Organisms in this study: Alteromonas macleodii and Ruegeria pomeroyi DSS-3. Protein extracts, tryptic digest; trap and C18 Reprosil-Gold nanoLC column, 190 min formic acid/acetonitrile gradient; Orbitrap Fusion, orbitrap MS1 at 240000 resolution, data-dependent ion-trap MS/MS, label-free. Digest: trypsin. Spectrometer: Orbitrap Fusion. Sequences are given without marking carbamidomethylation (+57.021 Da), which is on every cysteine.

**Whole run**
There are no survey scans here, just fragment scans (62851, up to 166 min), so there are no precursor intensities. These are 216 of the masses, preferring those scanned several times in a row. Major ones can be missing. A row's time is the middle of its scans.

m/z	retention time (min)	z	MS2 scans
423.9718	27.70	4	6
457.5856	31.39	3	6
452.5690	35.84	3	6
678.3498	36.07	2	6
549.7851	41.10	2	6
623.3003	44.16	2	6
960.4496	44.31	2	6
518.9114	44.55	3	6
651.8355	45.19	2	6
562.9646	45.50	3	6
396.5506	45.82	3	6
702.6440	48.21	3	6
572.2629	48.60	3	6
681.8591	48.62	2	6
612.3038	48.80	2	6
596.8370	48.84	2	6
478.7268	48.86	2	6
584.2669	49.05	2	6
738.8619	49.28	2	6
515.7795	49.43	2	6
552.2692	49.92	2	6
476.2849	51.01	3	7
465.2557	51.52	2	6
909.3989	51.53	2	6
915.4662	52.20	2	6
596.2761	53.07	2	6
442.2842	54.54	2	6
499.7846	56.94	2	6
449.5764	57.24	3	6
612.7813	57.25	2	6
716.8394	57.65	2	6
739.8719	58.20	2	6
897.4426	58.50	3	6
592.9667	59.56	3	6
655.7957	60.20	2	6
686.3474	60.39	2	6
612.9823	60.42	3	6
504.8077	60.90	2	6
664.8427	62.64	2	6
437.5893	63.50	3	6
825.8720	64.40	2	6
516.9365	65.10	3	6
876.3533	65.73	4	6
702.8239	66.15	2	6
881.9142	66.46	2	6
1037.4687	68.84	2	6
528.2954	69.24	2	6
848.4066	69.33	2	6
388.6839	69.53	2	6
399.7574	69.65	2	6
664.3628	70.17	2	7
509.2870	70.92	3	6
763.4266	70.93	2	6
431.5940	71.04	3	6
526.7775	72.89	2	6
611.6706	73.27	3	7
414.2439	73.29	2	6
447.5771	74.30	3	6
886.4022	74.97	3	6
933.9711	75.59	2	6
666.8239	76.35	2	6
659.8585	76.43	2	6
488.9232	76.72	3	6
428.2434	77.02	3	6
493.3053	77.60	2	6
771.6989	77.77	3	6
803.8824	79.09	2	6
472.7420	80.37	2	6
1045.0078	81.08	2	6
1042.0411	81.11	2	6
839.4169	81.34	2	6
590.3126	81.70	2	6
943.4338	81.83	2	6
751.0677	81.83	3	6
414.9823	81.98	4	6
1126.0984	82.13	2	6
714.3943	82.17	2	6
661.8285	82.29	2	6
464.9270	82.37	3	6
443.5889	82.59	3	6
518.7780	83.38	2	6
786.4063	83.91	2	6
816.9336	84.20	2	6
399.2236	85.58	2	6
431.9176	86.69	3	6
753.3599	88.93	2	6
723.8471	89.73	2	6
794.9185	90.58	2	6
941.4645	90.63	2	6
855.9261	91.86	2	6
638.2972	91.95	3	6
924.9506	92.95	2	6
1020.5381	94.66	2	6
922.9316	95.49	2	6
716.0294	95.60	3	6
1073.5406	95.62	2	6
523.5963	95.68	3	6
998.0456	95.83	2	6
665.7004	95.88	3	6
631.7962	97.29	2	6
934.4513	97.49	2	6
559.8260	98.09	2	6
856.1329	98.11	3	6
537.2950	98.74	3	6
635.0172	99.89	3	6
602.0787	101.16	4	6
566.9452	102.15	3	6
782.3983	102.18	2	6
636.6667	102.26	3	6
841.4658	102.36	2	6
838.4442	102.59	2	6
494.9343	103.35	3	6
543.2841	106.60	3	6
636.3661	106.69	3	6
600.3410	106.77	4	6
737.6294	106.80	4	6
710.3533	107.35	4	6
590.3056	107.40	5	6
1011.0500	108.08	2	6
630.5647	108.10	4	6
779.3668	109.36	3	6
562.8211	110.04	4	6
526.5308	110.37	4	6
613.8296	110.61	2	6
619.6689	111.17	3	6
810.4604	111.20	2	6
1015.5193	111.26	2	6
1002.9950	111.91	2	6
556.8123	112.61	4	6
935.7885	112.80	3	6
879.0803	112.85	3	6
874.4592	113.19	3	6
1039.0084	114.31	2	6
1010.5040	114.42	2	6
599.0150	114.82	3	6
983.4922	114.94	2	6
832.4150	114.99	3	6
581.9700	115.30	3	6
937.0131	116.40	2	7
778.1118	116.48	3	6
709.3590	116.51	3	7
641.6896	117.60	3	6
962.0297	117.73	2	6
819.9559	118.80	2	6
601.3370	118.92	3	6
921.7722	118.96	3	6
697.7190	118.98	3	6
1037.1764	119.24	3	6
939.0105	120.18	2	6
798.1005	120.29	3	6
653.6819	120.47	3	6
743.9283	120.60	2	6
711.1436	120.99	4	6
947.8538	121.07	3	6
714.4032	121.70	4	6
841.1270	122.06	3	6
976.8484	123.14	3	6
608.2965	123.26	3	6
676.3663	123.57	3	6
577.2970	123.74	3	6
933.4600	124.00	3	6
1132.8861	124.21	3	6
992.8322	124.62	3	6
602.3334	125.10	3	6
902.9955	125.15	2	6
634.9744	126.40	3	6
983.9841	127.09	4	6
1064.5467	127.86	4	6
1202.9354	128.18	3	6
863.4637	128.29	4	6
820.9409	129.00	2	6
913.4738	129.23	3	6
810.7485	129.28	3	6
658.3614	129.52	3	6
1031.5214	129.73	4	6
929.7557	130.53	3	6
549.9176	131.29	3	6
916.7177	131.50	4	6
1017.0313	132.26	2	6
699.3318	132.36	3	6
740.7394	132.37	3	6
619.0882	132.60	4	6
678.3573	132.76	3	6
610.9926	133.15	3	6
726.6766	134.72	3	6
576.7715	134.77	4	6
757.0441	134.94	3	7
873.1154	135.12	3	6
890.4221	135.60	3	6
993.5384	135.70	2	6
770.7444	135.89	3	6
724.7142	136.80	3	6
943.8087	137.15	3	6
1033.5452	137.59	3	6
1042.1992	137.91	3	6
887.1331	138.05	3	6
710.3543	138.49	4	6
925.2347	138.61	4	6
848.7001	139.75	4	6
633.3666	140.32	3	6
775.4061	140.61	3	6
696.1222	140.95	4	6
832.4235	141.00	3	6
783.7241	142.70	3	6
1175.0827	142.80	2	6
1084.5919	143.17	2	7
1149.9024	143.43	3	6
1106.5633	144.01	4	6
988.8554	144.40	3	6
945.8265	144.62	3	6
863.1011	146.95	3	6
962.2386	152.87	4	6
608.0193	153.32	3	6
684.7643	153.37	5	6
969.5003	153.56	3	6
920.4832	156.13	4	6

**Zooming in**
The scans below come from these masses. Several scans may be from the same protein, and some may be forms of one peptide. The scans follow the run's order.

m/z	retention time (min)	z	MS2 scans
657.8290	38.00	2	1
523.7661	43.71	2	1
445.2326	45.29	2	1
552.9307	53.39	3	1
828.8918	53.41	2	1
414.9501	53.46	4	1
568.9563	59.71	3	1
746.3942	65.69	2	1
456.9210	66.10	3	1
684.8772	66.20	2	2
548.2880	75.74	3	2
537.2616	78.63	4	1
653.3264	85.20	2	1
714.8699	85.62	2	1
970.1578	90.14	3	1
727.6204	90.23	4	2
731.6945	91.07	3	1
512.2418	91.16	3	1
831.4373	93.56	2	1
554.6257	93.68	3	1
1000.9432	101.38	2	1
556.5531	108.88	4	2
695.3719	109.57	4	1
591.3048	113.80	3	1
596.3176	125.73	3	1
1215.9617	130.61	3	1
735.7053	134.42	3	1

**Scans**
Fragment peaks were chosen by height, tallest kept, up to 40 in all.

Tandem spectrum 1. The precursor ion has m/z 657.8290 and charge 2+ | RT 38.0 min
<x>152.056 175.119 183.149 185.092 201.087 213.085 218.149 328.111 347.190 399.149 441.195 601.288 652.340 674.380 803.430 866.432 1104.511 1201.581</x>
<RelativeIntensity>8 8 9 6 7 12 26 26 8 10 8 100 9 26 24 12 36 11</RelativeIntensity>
Peak labels: y2 at 218.149; y3 at 347.190; y7 at 674.380; y8 at 803.430; y11 at 1104.511; y12 at 1201.581; y12++ at 601.288; b4 at 441.195; a2 at 183.149; int PD-CO at 185.092; int AE at 201.087; int PD at 213.085; int PDD at 328.111; int PDDA at 399.149
Proposed sequence: LPDDAEAGKAEAK (prob. 0.99)
Protein: Heat shock protein (SPO_PG037, F6IBE1)

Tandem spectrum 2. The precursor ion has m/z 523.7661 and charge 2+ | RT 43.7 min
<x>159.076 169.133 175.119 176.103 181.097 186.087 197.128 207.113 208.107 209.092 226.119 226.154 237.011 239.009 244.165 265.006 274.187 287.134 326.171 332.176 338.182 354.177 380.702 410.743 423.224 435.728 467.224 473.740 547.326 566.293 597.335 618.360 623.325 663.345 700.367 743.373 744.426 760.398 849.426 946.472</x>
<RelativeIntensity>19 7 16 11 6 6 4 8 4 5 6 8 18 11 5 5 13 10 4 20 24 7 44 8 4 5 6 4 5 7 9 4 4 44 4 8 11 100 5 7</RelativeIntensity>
Peak labels: y1 at 175.119; y2 at 338.182; y3 at 467.224; y4 at 566.293; y5 at 663.345; y5++ at 332.176; y6 at 760.398; y6++ at 380.702; b2 at 159.076; b3 at 287.134; y6-NH3 at 743.373; y7-H2O++ at 435.728; int PV-CO at 169.133; int GQ at 186.087; int PV at 197.128; int QP at 226.119; int PVE at 326.171; int PPVE at 423.224
Proposed sequence: TGQPPVEYR (prob. 0.99)
Protein: N-acetyl-L-2,4-diaminobutyric acid deacetylase (doeB, Q5LUB5)

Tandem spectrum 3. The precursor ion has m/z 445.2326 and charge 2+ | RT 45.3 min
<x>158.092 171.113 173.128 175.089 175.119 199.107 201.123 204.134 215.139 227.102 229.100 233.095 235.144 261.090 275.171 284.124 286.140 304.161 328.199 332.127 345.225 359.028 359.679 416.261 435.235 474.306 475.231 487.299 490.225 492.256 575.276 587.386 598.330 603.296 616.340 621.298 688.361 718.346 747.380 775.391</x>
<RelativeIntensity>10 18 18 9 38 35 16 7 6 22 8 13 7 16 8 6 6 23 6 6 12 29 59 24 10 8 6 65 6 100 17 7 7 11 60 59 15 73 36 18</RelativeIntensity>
Peak labels: y1 at 175.119; y3 at 345.225; y4 at 416.261; y5 at 487.299; y6 at 616.340; y7 at 747.380; y1-NH3 at 158.092; y3-NH3 at 328.199; y6-H2O at 598.330; int AME at 332.127
Proposed sequence: AAMEAAGIR (prob. 0.99)
Protein: Glyoxalase family protein (SPO2466, Q5LQM2)
Another precursor seems to contribute: LSLEGNAGK, 2+, precursor 444.74. Ions: b2 at 201.123; y2 at 204.134; y3 at 275.171; y6 at 575.276; y7 at 688.361; y8 at 775.391

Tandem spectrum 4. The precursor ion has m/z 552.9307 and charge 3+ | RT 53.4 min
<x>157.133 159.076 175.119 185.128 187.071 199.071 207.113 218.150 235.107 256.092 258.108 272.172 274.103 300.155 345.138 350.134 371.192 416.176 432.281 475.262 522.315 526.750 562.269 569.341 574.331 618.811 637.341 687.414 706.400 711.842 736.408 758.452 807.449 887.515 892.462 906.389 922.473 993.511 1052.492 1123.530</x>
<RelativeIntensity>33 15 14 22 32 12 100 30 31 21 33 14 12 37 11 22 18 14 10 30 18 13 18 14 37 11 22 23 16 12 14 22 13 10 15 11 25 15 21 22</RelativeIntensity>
Peak labels: y2 at 218.150; y4 at 432.281; y5 at 569.341; y6 at 706.400; y8 at 892.462; y9 at 1052.492; y9++ at 526.750; y10 at 1123.530; y10++ at 562.269; y11++ at 618.811; y13++ at 711.842; b2 at 235.107; b3 at 350.134; a2 at 207.113; int ADA at 258.108
Proposed sequence: YADALACADHHTIAK (prob. 0.99)
Protein: Gamma-glutamylisopropylamide synthetase, putative (SPO2607, Q5LQ88)
Another precursor seems to contribute: IADAVDLHPR, 2+, precursor 553.80. Ions: y1 at 175.119; b2 at 185.128; y2 at 272.172; b3 at 300.155; b4 at 371.192; y4 at 522.315; y5 at 637.341; y6 at 736.408; y7 at 807.449; y8 at 922.473; y9 at 993.511

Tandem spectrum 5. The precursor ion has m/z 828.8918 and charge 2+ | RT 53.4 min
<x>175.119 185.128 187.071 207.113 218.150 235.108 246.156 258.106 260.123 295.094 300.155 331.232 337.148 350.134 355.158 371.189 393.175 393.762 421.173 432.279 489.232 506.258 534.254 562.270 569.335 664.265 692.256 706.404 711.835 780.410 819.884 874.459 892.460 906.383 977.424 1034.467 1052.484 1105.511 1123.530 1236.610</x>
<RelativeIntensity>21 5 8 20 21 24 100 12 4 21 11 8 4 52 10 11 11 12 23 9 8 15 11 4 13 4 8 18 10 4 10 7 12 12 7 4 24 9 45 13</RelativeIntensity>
The same neutral mass as scan 4, in a different charge state and at about the same time. Recurring here: that scan's y4, y5, y6, y8, y9, y10, y10++ and y13++.
Peak labels: y2 at 218.150; y3 at 331.232; y4 at 432.279; y5 at 569.335; y6 at 706.404; y8 at 892.460; y9 at 1052.484; y10 at 1123.530; y10++ at 562.270; y11 at 1236.610; y13++ at 711.835; b2 at 235.108; b3 at 350.134; b4 at 421.173; b5 at 534.254; y8-H2O at 874.459; y9-H2O at 1034.467; y10-H2O at 1105.511; a2 at 207.113; a4 at 393.175; a5 at 506.258; p-H2O++ at 819.884; int AL at 185.128; int AD at 187.071; int ADA at 258.106; int DAL at 300.155; int ADAL at 371.189
Proposed sequence: YADALACADHHTIAK (prob. 0.99)
Protein: Gamma-glutamylisopropylamide synthetase, putative (SPO2607, Q5LQ88)

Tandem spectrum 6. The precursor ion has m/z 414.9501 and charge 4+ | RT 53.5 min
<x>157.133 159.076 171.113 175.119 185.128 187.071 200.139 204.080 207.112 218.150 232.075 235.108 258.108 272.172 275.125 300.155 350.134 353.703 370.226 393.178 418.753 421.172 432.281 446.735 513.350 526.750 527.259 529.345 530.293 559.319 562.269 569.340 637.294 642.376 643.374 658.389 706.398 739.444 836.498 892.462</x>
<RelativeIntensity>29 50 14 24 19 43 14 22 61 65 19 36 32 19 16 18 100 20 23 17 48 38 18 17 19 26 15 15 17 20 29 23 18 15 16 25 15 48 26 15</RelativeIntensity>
The same neutral mass as scan 4, in a different charge state and at about the same time. Shared peaks include scan 4's b3, y2, y4, y5, y6, y8, y9++ and y10++.
Peak labels: y2 at 218.150; y4 at 432.281; y5 at 569.340; y6 at 706.398; y6++ at 353.703; y8 at 892.462; y8++ at 446.735; y9++ at 526.750; y10++ at 562.269; b2 at 235.108; b3 at 350.134; b4 at 421.172; y2-H2O at 200.139; a2 at 207.112; a4 at 393.178; int AL-CO at 157.133; int AD-CO at 159.076; int AL at 185.128; int AD at 187.071; int AC-CO at 204.080; int AC at 232.075; int ADA at 258.108; int HH at 275.125; int DAL at 300.155
Proposed sequence: YADALACADHHTIAK (prob. 0.99)
Protein: Gamma-glutamylisopropylamide synthetase, putative (SPO2607, Q5LQ88)

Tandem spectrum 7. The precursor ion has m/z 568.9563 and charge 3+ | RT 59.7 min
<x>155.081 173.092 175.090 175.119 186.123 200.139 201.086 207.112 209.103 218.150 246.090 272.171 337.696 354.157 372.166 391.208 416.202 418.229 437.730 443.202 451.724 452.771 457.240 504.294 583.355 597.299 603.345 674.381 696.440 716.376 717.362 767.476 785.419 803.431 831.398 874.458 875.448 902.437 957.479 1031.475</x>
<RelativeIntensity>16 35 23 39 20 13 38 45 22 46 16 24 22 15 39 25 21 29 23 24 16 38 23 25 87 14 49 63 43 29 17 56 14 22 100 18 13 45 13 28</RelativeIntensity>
Compared with scan 1, the neutral mass is about 390.20 Da heavier. The peaks in common include scan 1's y2, y7 and y8. Shifted by that mass: that scan's b4 to 831.398 (b7 here).
Peak labels: y2 at 218.150; y4 at 418.229; y6 at 603.345; y7 at 674.381; y7++ at 337.696; y8 at 803.431; y9 at 874.458; y9++ at 437.730; b3 at 391.208; b4 at 504.294; b6 at 716.376; b7 at 831.398; b7++ at 416.202; b8 at 902.437; b8++ at 451.724; b9 at 1031.475; y2-H2O at 200.139; y8-H2O at 785.419; b8-NH3++ at 443.202; a2 at 207.112; int AE-CO at 173.092; int GK at 186.123; int AE at 201.086
Proposed sequence: SFRLPDDAEAGKAEAK (prob. 0.99)
Protein: Heat shock protein (SPO_PG037, F6IBE1)

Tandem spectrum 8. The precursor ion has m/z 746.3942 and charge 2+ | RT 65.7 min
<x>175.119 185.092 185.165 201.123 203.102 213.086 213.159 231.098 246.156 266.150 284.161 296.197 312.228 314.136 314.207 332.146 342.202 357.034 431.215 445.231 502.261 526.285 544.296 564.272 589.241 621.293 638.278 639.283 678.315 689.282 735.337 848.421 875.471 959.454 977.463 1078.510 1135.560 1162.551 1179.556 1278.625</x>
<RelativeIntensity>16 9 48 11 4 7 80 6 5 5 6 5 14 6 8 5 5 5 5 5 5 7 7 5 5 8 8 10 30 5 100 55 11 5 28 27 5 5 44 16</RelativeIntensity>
Peak labels: y1 at 175.119; y2 at 246.156; y6 at 564.272; y7 at 621.293; y8 at 678.315; y9 at 735.337; y10 at 848.421; y11 at 977.463; y12 at 1078.510; y13 at 1179.556; y14 at 1278.625; b2 at 213.159; b3 at 312.228; y11-H2O at 959.454; a2 at 185.165; int TT-H2O at 185.092; int VT at 201.123; int TT at 203.102; int TE-H2O at 213.086; int TE at 231.098; int LVT-H2O at 296.197; int TTE-H2O at 314.136; int LVT at 314.207; int TTE at 332.146; int VTTE at 431.215; int TTEL at 445.231
Proposed sequence: VLVTTELGGGGSSSAR isolated at M+1 (prob. 0.99)
Protein: N-acetyl-L-2,4-diaminobutyric acid deacetylase (doeB, Q5LUB5)

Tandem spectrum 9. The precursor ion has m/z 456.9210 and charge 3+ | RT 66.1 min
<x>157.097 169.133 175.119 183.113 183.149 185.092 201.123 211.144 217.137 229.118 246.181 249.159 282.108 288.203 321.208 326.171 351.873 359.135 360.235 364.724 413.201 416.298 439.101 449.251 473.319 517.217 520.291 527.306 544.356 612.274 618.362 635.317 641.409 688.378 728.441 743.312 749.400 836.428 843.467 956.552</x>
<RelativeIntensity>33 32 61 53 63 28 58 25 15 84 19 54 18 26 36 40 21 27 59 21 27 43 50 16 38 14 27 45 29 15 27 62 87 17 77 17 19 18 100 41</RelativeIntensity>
Peak labels: y1 at 175.119; y3 at 360.235; y4 at 473.319; y5 at 544.356; y6 at 641.409; y6++ at 321.208; y7 at 728.441; y7++ at 364.724; y8 at 843.467; y9 at 956.552; y10++ at 527.306; y10+++ at 351.873; b2 at 229.118; b4 at 413.201; a2 at 201.123; int SP-CO at 157.097; int PL-CO at 183.149; int SP at 185.092; int PL at 211.144; int PLD at 326.171
Proposed sequence: LDSPLDSPAIGKR (prob. 0.99)
Protein: Glutamine amidotransferase, class I (SPO1301, Q5LTW1)

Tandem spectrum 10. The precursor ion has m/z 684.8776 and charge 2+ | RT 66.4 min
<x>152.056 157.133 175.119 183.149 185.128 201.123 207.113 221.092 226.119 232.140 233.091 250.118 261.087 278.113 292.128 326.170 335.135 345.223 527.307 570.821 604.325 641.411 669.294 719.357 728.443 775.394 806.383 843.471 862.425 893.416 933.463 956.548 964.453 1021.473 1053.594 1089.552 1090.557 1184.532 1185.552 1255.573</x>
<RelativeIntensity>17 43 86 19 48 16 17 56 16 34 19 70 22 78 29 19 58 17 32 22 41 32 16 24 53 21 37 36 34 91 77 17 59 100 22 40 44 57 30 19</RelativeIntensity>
Same neutral mass as scan 9, in a different charge state and at about the same time. Shared peaks include scan 9's y1, y6, y7, y8, y9 and y10++.
Peak labels: y1 at 175.119; y6 at 641.411; y7 at 728.443; y8 at 843.471; y9 at 956.548; y10 at 1053.594; y10++ at 527.307; y11++ at 570.821; a2 at 201.123; int PLD at 326.170
Proposed sequence: LDSPLDSPAIGKR (prob. 0.99)
Protein: Glutamine amidotransferase, class I (SPO1301, Q5LTW1)
Another precursor seems to contribute: IAYGASSDQMLGR, 2+, precursor 684.83. Ions: b2 at 185.128; y2 at 232.140; y3 at 345.223; y5 at 604.325; y7 at 806.383; y8 at 893.416; y9 at 964.453; y10 at 1021.473; y11 at 1184.532; y12 at 1255.573

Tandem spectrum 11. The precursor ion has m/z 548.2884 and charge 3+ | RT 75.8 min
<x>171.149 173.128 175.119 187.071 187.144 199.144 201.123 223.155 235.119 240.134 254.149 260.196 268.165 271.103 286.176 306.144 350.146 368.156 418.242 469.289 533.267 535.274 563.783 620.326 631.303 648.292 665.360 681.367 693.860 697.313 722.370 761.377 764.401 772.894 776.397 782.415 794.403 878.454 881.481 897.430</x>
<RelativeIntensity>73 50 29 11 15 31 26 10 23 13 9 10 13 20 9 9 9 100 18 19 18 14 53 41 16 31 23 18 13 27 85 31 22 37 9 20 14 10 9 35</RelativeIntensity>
Peak labels: y1 at 175.119; y4 at 418.242; y5 at 533.267; y6 at 648.292; y7 at 761.377; b5 at 469.289; b7 at 681.367; b8 at 782.415; b9 at 881.481; b8-H2O at 764.401
Proposed sequence: GRGVVPDTVLDDATAR isolated at M+1 (prob. 0.99)
Protein: Glutamine amidotransferase, class I (SPO1301, Q5LTW1)

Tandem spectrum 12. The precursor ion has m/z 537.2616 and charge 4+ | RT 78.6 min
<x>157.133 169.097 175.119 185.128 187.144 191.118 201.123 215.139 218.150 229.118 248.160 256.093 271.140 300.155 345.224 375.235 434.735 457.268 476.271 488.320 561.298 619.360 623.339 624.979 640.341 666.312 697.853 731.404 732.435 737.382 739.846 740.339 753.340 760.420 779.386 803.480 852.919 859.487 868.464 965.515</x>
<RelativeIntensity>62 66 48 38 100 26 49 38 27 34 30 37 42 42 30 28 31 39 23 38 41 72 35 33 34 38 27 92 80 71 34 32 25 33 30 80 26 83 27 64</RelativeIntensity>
Peak labels: y1 at 175.119; y3 at 345.224; y5 at 561.298; y7 at 731.404; y8 at 868.464; y8++ at 434.735; y9 at 965.515; y12++ at 640.341; y13++ at 697.853; y14++ at 779.386; y15++ at 852.919; y17+++ at 624.979; b3-H2O at 256.093; int ELG at 300.155
Proposed sequence: GSEPAFYDKDAPHGLSELGR (prob. 0.99)
Protein: Gamma-glutamylisopropylamide synthetase, putative (SPO2607, Q5LQ88)

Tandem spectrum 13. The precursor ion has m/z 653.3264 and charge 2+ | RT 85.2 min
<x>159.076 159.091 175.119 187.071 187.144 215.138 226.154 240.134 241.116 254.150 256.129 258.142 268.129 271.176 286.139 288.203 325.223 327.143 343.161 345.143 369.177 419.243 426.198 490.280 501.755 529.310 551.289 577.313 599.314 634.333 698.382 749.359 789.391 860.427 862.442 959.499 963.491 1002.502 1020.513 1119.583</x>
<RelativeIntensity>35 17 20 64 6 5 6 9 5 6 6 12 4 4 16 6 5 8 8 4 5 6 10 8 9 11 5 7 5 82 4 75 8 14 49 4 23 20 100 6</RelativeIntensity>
Peak labels: y1 at 175.119; y2 at 288.203; y3 at 419.243; y4 at 490.280; y5 at 577.313; y6 at 634.333; y7 at 749.359; y8 at 862.442; y9 at 963.491; y10 at 1020.513; y11 at 1119.583; b2 at 187.071; b3 at 286.139; b4 at 343.161; y2-NH3 at 271.176; y10-H2O at 1002.502; y10-H2O++ at 501.755; y11-H2O++ at 551.289; b3-H2O at 268.129; b5-H2O at 426.198; a2 at 159.076; a3 at 258.142; int TL-CO at 187.144; int TL at 215.138
Proposed sequence: DAVGTLDGSAMLR (prob. 0.99)
Protein: Gamma-glutamylisopropylamide synthetase, putative (SPO2607, Q5LQ88)
Another precursor seems to contribute: ASWVAMEPVTGR, 2+, precursor 652.32. Ions: y5 at 529.310; y7 at 789.391; y8 at 860.427; y9 at 959.499

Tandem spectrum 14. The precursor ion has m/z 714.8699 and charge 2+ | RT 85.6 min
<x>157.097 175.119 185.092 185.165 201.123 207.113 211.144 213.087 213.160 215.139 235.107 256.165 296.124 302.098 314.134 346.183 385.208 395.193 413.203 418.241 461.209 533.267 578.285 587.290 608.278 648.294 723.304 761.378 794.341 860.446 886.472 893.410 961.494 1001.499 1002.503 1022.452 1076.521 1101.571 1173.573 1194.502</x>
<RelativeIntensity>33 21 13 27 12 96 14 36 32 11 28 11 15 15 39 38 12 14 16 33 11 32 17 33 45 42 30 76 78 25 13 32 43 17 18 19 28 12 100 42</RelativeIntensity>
Peak labels: y1 at 175.119; y4 at 418.241; y5 at 533.267; y6 at 648.294; y7 at 761.378; y8 at 860.446; y9 at 961.494; y10 at 1076.521; y11 at 1173.573; y11++ at 587.290; b2 at 157.097; b3 at 256.165; y11-H2O++ at 578.285; int PD-CO at 185.092; int VL-CO at 185.165; int TV at 201.123; int PD at 213.087; int VL at 213.160; int PDT-H2O at 296.124; int DDA at 302.098; int PDT at 314.134; int VPDT at 413.203
Proposed sequence: GVVPDTVLDDATAR (prob. 0.99)
Protein: Glutamine amidotransferase, class I (SPO1301, Q5LTW1)
Another precursor seems to contribute: SFGDEVADFDNGR, 2+, precursor 714.80. Ions: b2 at 235.107; y3 at 346.183; y4 at 461.209; y5 at 608.278; y6 at 723.304; y7 at 794.341; y8 at 893.410; y9 at 1022.452; y11 at 1194.502

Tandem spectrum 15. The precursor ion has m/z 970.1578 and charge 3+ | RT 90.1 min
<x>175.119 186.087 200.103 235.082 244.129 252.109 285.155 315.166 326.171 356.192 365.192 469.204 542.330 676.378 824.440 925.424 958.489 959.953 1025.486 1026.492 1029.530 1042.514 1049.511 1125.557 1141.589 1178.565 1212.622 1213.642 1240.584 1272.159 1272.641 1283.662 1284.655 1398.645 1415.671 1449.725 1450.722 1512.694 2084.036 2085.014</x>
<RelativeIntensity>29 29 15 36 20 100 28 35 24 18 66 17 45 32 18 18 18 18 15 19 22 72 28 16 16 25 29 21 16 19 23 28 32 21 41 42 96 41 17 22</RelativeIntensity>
Peak labels: y1 at 175.119; y8 at 958.489; y9 at 1029.530; y13 at 1415.671; y19 at 2084.036; y19++ at 1042.514; b2 at 252.109; b3 at 365.192; b8 at 824.440; y13-NH3 at 1398.645; b2-NH3 at 235.082; int AAG at 200.103; int KGE at 315.166; int PVE at 326.171
Proposed sequence: NHLFAAGIPVENTKGEAEAGQEELNIR isolated at M+1 (prob. 0.90)
Protein: Gamma-glutamylisopropylamide synthetase, putative (SPO2607, Q5LQ88)

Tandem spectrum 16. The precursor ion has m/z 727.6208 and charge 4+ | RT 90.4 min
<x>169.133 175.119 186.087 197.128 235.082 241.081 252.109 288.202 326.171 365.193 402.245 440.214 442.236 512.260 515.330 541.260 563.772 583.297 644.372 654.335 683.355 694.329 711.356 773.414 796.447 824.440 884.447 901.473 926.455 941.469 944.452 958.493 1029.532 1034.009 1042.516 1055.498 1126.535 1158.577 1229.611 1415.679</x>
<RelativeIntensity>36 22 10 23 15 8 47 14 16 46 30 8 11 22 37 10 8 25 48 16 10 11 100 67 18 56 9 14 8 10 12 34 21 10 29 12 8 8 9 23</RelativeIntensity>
Peak labels: y1 at 175.119; y2 at 288.202; y3 at 402.245; y4 at 515.330; y5 at 644.372; y6 at 773.414; y7 at 901.473; y8 at 958.493; y9 at 1029.532; y10 at 1158.577; y11 at 1229.611; y13 at 1415.679; y17++ at 944.452; y19++ at 1042.516; b2 at 252.109; b3 at 365.193; b4 at 512.260; b5 at 583.297; b6 at 654.335; b7 at 711.356; b8 at 824.440; y7-NH3 at 884.447; y7-H2O++ at 442.236; y8-NH3 at 941.469; y19-NH3++ at 1034.009; b2-NH3 at 235.082; b7-NH3 at 694.329; a8 at 796.447; int PV-CO at 169.133; int GQ at 186.087; int PV at 197.128; int PVE at 326.171; int PVEN at 440.214; int PVENT at 541.260
Proposed sequence: NHLFAAGIPVENTKGEAEAGQEELNIR (prob. 0.99)
Protein: Gamma-glutamylisopropylamide synthetase, putative (SPO2607, Q5LQ88)

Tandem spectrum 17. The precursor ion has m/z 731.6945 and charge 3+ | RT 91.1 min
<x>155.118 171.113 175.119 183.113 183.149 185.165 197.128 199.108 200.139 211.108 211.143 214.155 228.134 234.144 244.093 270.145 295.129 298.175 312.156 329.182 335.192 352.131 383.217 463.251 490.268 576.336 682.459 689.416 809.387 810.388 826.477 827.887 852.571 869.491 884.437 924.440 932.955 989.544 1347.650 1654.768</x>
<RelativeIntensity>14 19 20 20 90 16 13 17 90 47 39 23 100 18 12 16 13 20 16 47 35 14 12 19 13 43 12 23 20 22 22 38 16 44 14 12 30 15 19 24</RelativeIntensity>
Peak labels: y2 at 234.144; y3 at 335.192; y4 at 463.251; y5 at 576.336; y6 at 689.416; y7 at 826.477; y8 at 989.544; y11 at 1347.650; y14 at 1654.768; y14++ at 827.887; y15++ at 884.437; y16++ at 932.955; b2 at 228.134; b3 at 329.182; b14++ at 809.387; y16-NH3++ at 924.440; b2-NH3 at 211.108; b3-NH3 at 312.156; a2 at 200.139; int TP-CO at 171.113; int PI-CO at 183.149; int TP at 199.108; int PI at 211.143; int NE at 244.093; int PIS at 298.175
Proposed sequence: NLTPISGYNEDYHILQTSK (prob. 0.90)
Protein: Gamma-glutamylisopropylamide synthetase, putative (SPO2607, Q5LQ88)

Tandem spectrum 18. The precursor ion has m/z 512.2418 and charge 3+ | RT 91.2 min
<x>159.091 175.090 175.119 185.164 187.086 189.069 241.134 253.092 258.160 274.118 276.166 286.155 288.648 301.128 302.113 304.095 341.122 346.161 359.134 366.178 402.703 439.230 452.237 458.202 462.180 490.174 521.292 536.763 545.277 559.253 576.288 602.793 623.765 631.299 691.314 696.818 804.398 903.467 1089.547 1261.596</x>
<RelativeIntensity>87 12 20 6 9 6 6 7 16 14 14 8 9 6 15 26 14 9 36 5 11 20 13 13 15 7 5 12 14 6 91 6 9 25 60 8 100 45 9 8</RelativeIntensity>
Peak labels: y1 at 175.119; y2 at 276.166; y3 at 439.230; y4 at 576.288; y4++ at 288.648; y5 at 691.314; y5++ at 346.161; y6 at 804.398; y6++ at 402.703; y7 at 903.467; y7++ at 452.237; y8 at 1089.547; y8++ at 545.277; y9++ at 602.793; y10 at 1261.596; y10++ at 631.299; y11++ at 696.818; b3 at 274.118; y8-NH3++ at 536.763; int MG at 189.069; int DH at 253.092; int WV-CO at 258.160; int WV at 286.155; int HY at 301.128; int DW at 302.113; int MGD at 304.095; int GDW at 359.134; int IDH at 366.178; int GDWV at 458.202; int MGDW at 490.174; imm(W) at 159.091
Proposed sequence: AAMGDWVIDHYTR (prob. 0.99)
Protein: Gamma-glutamylisopropylamide synthetase, putative (SPO2607, Q5LQ88)

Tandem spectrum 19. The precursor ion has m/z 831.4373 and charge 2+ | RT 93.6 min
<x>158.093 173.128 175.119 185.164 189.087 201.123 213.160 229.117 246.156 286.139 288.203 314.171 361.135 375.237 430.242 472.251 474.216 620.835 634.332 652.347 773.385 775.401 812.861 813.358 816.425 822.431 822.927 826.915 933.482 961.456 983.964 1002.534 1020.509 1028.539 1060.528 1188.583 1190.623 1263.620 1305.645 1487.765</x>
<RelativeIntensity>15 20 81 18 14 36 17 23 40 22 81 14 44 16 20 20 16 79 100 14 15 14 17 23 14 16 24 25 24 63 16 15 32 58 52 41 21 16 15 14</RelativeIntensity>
Relative to scan 13, the neutral mass is about 356.22 Da heavier. The peaks in common include scan 13's y1, y2, y6 and y10.
Peak labels: y1 at 175.119; y2 at 288.203; y6 at 634.332; y10 at 1020.509; y12 at 1190.623; y13 at 1305.645; b2 at 201.123; b4 at 472.251; b10 at 1028.539; y1-NH3 at 158.093; a2 at 173.128; p-H2O++ at 822.431; p-NH3++ at 822.927; int LD at 229.117; int DAV at 286.139
Proposed sequence: SLRDAVGTLDGSAMLR (prob. 0.90)
Protein: Gamma-glutamylisopropylamide synthetase, putative (SPO2607, Q5LQ88)

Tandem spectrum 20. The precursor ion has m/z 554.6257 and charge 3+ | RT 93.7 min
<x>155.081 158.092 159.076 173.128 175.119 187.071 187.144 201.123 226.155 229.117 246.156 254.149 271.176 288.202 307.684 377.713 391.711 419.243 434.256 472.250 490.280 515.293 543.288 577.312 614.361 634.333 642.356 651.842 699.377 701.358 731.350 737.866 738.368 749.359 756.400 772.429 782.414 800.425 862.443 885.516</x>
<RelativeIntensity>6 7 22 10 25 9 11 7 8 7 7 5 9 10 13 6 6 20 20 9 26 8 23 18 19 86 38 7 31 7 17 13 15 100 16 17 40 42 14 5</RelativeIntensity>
The same neutral mass as scan 19, at another charge and at about the same time. The peaks in common include that scan's b2, b4, y1, y2 and y6.
Peak labels: y1 at 175.119; y2 at 288.202; y3 at 419.243; y4 at 490.280; y5 at 577.312; y6 at 634.333; y7 at 749.359; y8 at 862.443; b2 at 201.123; b4 at 472.250; b5 at 543.288; b6 at 642.356; b7 at 699.377; b8 at 800.425; y1-NH3 at 158.092; y2-NH3 at 271.176; y7-H2O at 731.350; b8-H2O at 782.414; b8-H2O++ at 391.711; a2 at 173.128; a5 at 515.293; a6 at 614.361; a8 at 772.429; int GT at 159.076; int DA at 187.071; int LD at 229.117
Proposed sequence: SLRDAVGTLDGSAMLR (prob. 0.99)
Protein: Gamma-glutamylisopropylamide synthetase, putative (SPO2607, Q5LQ88)

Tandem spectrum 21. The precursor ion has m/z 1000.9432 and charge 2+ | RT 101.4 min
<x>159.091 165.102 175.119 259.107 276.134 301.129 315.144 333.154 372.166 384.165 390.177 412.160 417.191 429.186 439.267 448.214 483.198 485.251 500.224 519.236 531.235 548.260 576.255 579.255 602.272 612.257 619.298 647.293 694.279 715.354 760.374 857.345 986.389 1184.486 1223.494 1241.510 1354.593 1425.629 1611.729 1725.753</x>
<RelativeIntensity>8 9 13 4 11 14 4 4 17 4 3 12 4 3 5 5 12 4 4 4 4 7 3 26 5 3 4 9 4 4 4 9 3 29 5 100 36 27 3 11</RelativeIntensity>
Peak labels: y1 at 175.119; y4 at 448.214; y5 at 579.255; y6 at 694.279; y7 at 857.345; y8 at 986.389; y10 at 1184.486; y11 at 1241.510; y12 at 1354.593; y13 at 1425.629; y16 at 1725.753; b2 at 276.134; b3 at 333.154; b4 at 390.177; b5 at 576.255; b6 at 647.293; b7 at 760.374; y11-H2O at 1223.494; y11-H2O++ at 612.257; b2-NH3 at 259.107; b3-H2O at 315.144; b4-H2O at 372.166; a5 at 548.260; a6 at 619.298; int GGW at 301.129; int QGGW at 429.186; imm(W) at 159.091
Proposed sequence: FQGGWAIGPTEYDMGSER (prob. 0.99)
Protein: Glutamine amidotransferase, class I (SPO1301, Q5LTW1)

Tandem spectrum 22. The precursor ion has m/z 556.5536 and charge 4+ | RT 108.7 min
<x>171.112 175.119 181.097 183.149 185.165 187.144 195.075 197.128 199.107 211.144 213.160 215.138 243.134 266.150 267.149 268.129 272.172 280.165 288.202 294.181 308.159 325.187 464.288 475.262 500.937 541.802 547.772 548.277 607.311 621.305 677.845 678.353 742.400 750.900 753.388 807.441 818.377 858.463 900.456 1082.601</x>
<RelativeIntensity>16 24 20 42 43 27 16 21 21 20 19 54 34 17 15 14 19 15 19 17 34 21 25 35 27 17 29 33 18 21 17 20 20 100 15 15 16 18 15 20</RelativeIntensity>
Peak labels: y4 at 464.288; y13++ at 750.900; y13+++ at 500.937; y14++ at 807.441; b3 at 325.187; b2-NH3 at 195.075; b3-NH3 at 308.159; b17-NH3++ at 900.456
Proposed sequence: NPISPTIPLDRDGVFHGFLK (prob. 0.60)
Protein: N-acetyl-L-2,4-diaminobutyric acid deacetylase (doeB, Q5LUB5), if the peptide is right

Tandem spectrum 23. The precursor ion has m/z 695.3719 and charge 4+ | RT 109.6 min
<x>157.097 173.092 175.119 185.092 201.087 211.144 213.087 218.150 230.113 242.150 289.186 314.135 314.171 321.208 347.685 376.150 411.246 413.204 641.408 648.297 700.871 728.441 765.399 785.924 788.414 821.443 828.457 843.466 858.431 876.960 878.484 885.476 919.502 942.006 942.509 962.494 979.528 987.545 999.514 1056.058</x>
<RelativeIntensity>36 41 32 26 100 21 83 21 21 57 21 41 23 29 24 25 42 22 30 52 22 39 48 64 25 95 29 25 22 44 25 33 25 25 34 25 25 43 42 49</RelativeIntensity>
Relative to scan 9, this peptide measures about 1409.72 Da heavier. Recurring here: that scan's y1, y6, y6++, y7 and y8.
Peak labels: y1 at 175.119; y6 at 641.408; y6++ at 321.208; y7 at 728.441; y8 at 843.466; y18++ at 942.006; y19++ at 999.514; y20++ at 1056.058; b2 at 157.097; int AIG at 242.150; int PDT at 314.135; int VPDT at 413.204; y18++ M+1 at 942.509
Proposed sequence: GVVPDTVLDDATARLDSPLDSPAIGKR (prob. 0.90)
Protein: Glutamine amidotransferase, class I (SPO1301, Q5LTW1)
Another precursor seems to contribute: AEIQAGLNDAIAKADAEIAAK, 3+, precursor 695.04. Ions: b2 at 201.087; y2 at 218.150; y3 at 289.186; b3 at 314.171; y8 at 788.414; y10 at 987.545

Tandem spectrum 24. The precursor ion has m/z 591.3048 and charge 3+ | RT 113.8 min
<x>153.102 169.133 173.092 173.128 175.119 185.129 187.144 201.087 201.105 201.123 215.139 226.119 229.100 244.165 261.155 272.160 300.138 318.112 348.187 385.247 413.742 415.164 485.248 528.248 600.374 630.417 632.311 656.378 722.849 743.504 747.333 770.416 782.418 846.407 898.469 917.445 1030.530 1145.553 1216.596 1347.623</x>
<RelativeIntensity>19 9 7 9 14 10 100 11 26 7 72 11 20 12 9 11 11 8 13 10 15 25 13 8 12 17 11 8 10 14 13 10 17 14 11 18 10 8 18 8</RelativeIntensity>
Peak labels: y3 at 261.155; y4 at 348.187; y5 at 485.248; y6 at 632.311; y7 at 747.333; y8 at 846.407; y9 at 917.445; y10 at 1030.530; y11 at 1145.553; y12 at 1216.596; y13 at 1347.623; y14++ at 722.849; b2 at 215.139; a2 at 187.144; int LA at 185.129; int PM-CO at 201.105; int PM at 229.100; int PMA at 300.138; int MAD at 318.112; int PMAD at 415.164; int PMADL at 528.248
Proposed sequence: TLLPMADLAVDFHSGGK (prob. 0.99)
Protein: N-acetyl-L-2,4-diaminobutyric acid deacetylase (doeB, Q5LUB5)
Another precursor seems to contribute: LRDTLGNQMISALLVK, 3+, precursor 591.34. Ions: y6 at 630.417; y7 at 743.504; b7 at 770.416; b8 at 898.469

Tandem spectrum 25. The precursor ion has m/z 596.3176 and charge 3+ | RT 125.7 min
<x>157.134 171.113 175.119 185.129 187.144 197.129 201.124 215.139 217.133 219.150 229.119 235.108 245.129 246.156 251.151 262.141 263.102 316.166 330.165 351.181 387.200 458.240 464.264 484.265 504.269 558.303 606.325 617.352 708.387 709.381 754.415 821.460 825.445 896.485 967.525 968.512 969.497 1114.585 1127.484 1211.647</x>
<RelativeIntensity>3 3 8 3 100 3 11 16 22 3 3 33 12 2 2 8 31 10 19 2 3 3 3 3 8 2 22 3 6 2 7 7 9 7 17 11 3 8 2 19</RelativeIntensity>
Peak labels: y2 at 262.141; y4 at 504.269; y5 at 617.352; y6 at 754.415; y7 at 825.445; y8 at 896.485; y9 at 967.525; y9++ at 484.265; y10 at 1114.585; y11 at 1211.647; y11++ at 606.325; b2 at 215.139; b3 at 330.165; b2-H2O at 197.129; a2 at 187.144; int LD-CO at 201.124; int PF-CO at 217.133; int LD at 229.119; int DF-CO at 235.108; int PF at 245.129; int HI at 251.151; int DF at 263.102; int PFA at 316.166; int AAAH at 351.181; int PFAA at 387.200; int PFAAA at 458.240
Proposed sequence: TLDFVPFAAAHILEDK (prob. 0.99)
Protein: N-acetyl-L-2,4-diaminobutyric acid deacetylase (doeB, Q5LUB5)

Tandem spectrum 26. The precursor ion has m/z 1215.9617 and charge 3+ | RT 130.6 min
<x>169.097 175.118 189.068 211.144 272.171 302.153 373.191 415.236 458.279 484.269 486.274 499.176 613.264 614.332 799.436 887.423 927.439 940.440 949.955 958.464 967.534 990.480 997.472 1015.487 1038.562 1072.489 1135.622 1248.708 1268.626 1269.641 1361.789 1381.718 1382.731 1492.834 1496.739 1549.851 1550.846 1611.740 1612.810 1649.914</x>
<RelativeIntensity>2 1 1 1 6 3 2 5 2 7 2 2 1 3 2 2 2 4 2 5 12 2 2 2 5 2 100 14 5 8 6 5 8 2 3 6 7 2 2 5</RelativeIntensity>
Peak labels: nothing assigned
Proposed sequence: unassigned
Seems to contain ions of: LGLMAQTGDAGGPVIDDQGTVVGMLLPAPATGQQLPR, 3+, precursor 1215.63. Ions: y1 at 175.118; y2 at 272.171; b4 at 415.236; b5 at 486.274; b6 at 614.332; b9 at 887.423; b10 at 958.464; y9 at 967.534; b11 at 1015.487; y11 at 1135.622; y12 at 1248.708; b14 at 1268.626; y13 at 1361.789; b15 at 1381.718; y14 at 1492.834; b16 at 1496.739; y15 at 1549.851

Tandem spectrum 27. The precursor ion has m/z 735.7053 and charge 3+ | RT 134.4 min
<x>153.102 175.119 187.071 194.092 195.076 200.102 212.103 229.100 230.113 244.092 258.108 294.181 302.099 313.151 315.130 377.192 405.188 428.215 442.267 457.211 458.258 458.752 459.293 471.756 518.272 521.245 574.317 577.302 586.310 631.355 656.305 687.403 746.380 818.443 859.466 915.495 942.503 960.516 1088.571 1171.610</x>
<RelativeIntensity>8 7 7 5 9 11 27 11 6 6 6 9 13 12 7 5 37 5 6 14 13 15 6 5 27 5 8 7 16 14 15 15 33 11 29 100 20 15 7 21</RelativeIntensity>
Peak labels: nothing assigned
Proposed sequence: not identified

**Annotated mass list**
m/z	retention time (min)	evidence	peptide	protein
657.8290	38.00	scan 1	LPDDAEAGKAEAK	Heat shock protein (F6IBE1)
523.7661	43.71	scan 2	TGQPPVEYR	doeB
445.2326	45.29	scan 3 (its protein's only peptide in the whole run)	AAMEAAGIR	Glyoxalase family protein (Q5LQM2) (rests on one peptide)
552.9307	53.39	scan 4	YADALACADHHTIAK	Gamma-glutamylisopropylamide synthetase, putative (Q5LQ88)
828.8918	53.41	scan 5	YADALACADHHTIAK	Gamma-glutamylisopropylamide synthetase, putative (Q5LQ88)
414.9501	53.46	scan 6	YADALACADHHTIAK	Gamma-glutamylisopropylamide synthetase, putative (Q5LQ88)
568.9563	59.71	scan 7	SFRLPDDAEAGKAEAK	Heat shock protein (F6IBE1)
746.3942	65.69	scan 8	VLVTTELGGGGSSSAR isolated at M+1	doeB
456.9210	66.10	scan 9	LDSPLDSPAIGKR	Glutamine amidotransferase, class I (Q5LTW1)
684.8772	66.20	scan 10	LDSPLDSPAIGKR	Glutamine amidotransferase, class I (Q5LTW1)
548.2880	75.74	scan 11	GRGVVPDTVLDDATAR isolated at M+1	Glutamine amidotransferase, class I (Q5LTW1)
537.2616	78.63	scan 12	GSEPAFYDKDAPHGLSELGR	Gamma-glutamylisopropylamide synthetase, putative (Q5LQ88)
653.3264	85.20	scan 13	DAVGTLDGSAMLR	Gamma-glutamylisopropylamide synthetase, putative (Q5LQ88)
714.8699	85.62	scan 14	GVVPDTVLDDATAR	Glutamine amidotransferase, class I (Q5LTW1)
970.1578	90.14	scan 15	NHLFAAGIPVENTKGEAEAGQEELNIR isolated at M+1	Gamma-glutamylisopropylamide synthetase, putative (Q5LQ88)
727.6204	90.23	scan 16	NHLFAAGIPVENTKGEAEAGQEELNIR	Gamma-glutamylisopropylamide synthetase, putative (Q5LQ88)
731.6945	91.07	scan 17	NLTPISGYNEDYHILQTSK	Gamma-glutamylisopropylamide synthetase, putative (Q5LQ88)
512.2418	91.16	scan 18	AAMGDWVIDHYTR	Gamma-glutamylisopropylamide synthetase, putative (Q5LQ88)
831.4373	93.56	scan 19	SLRDAVGTLDGSAMLR	Gamma-glutamylisopropylamide synthetase, putative (Q5LQ88)
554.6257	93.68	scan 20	SLRDAVGTLDGSAMLR	Gamma-glutamylisopropylamide synthetase, putative (Q5LQ88)
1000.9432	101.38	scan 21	FQGGWAIGPTEYDMGSER	Glutamine amidotransferase, class I (Q5LTW1)
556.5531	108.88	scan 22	NPISPTIPLDRDGVFHGFLK (uncertain)	doeB, if the peptide is right
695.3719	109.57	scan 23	GVVPDTVLDDATARLDSPLDSPAIGKR	Glutamine amidotransferase, class I (Q5LTW1)
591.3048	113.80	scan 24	TLLPMADLAVDFHSGGK	doeB
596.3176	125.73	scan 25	TLDFVPFAAAHILEDK	doeB
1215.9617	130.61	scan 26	unknown	-
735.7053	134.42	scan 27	unknown	-

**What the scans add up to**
- Scans 1 and 7: 2 peptides of Heat shock protein (SPO_PG037, F6IBE1). These scans cover residues 133-148 of its 177 residues.
- Scans 2, 8, 24 and 25: 4 peptides of N-acetyl-L-2,4-diaminobutyric acid deacetylase (doeB, Q5LUB5). These scans cover residues 132-164, 204-219 and 292-300 of its 330 residues. Scan 22 may belong here too.
- Scans 4, 5, 6, 12, 13, 15, 16, 17, 18, 19 and 20: 7 peptides of Gamma-glutamylisopropylamide synthetase, putative (SPO2607, Q5LQ88). These scans cover residues 160-178, 188-229, 267-286 and 398-426 of its 451 residues.
- Scans 9, 10, 11, 14, 21 and 23: 5 peptides of Glutamine amidotransferase, class I (SPO1301, Q5LTW1). These scans cover residues 111-128 and 188-216 of its 226 residues.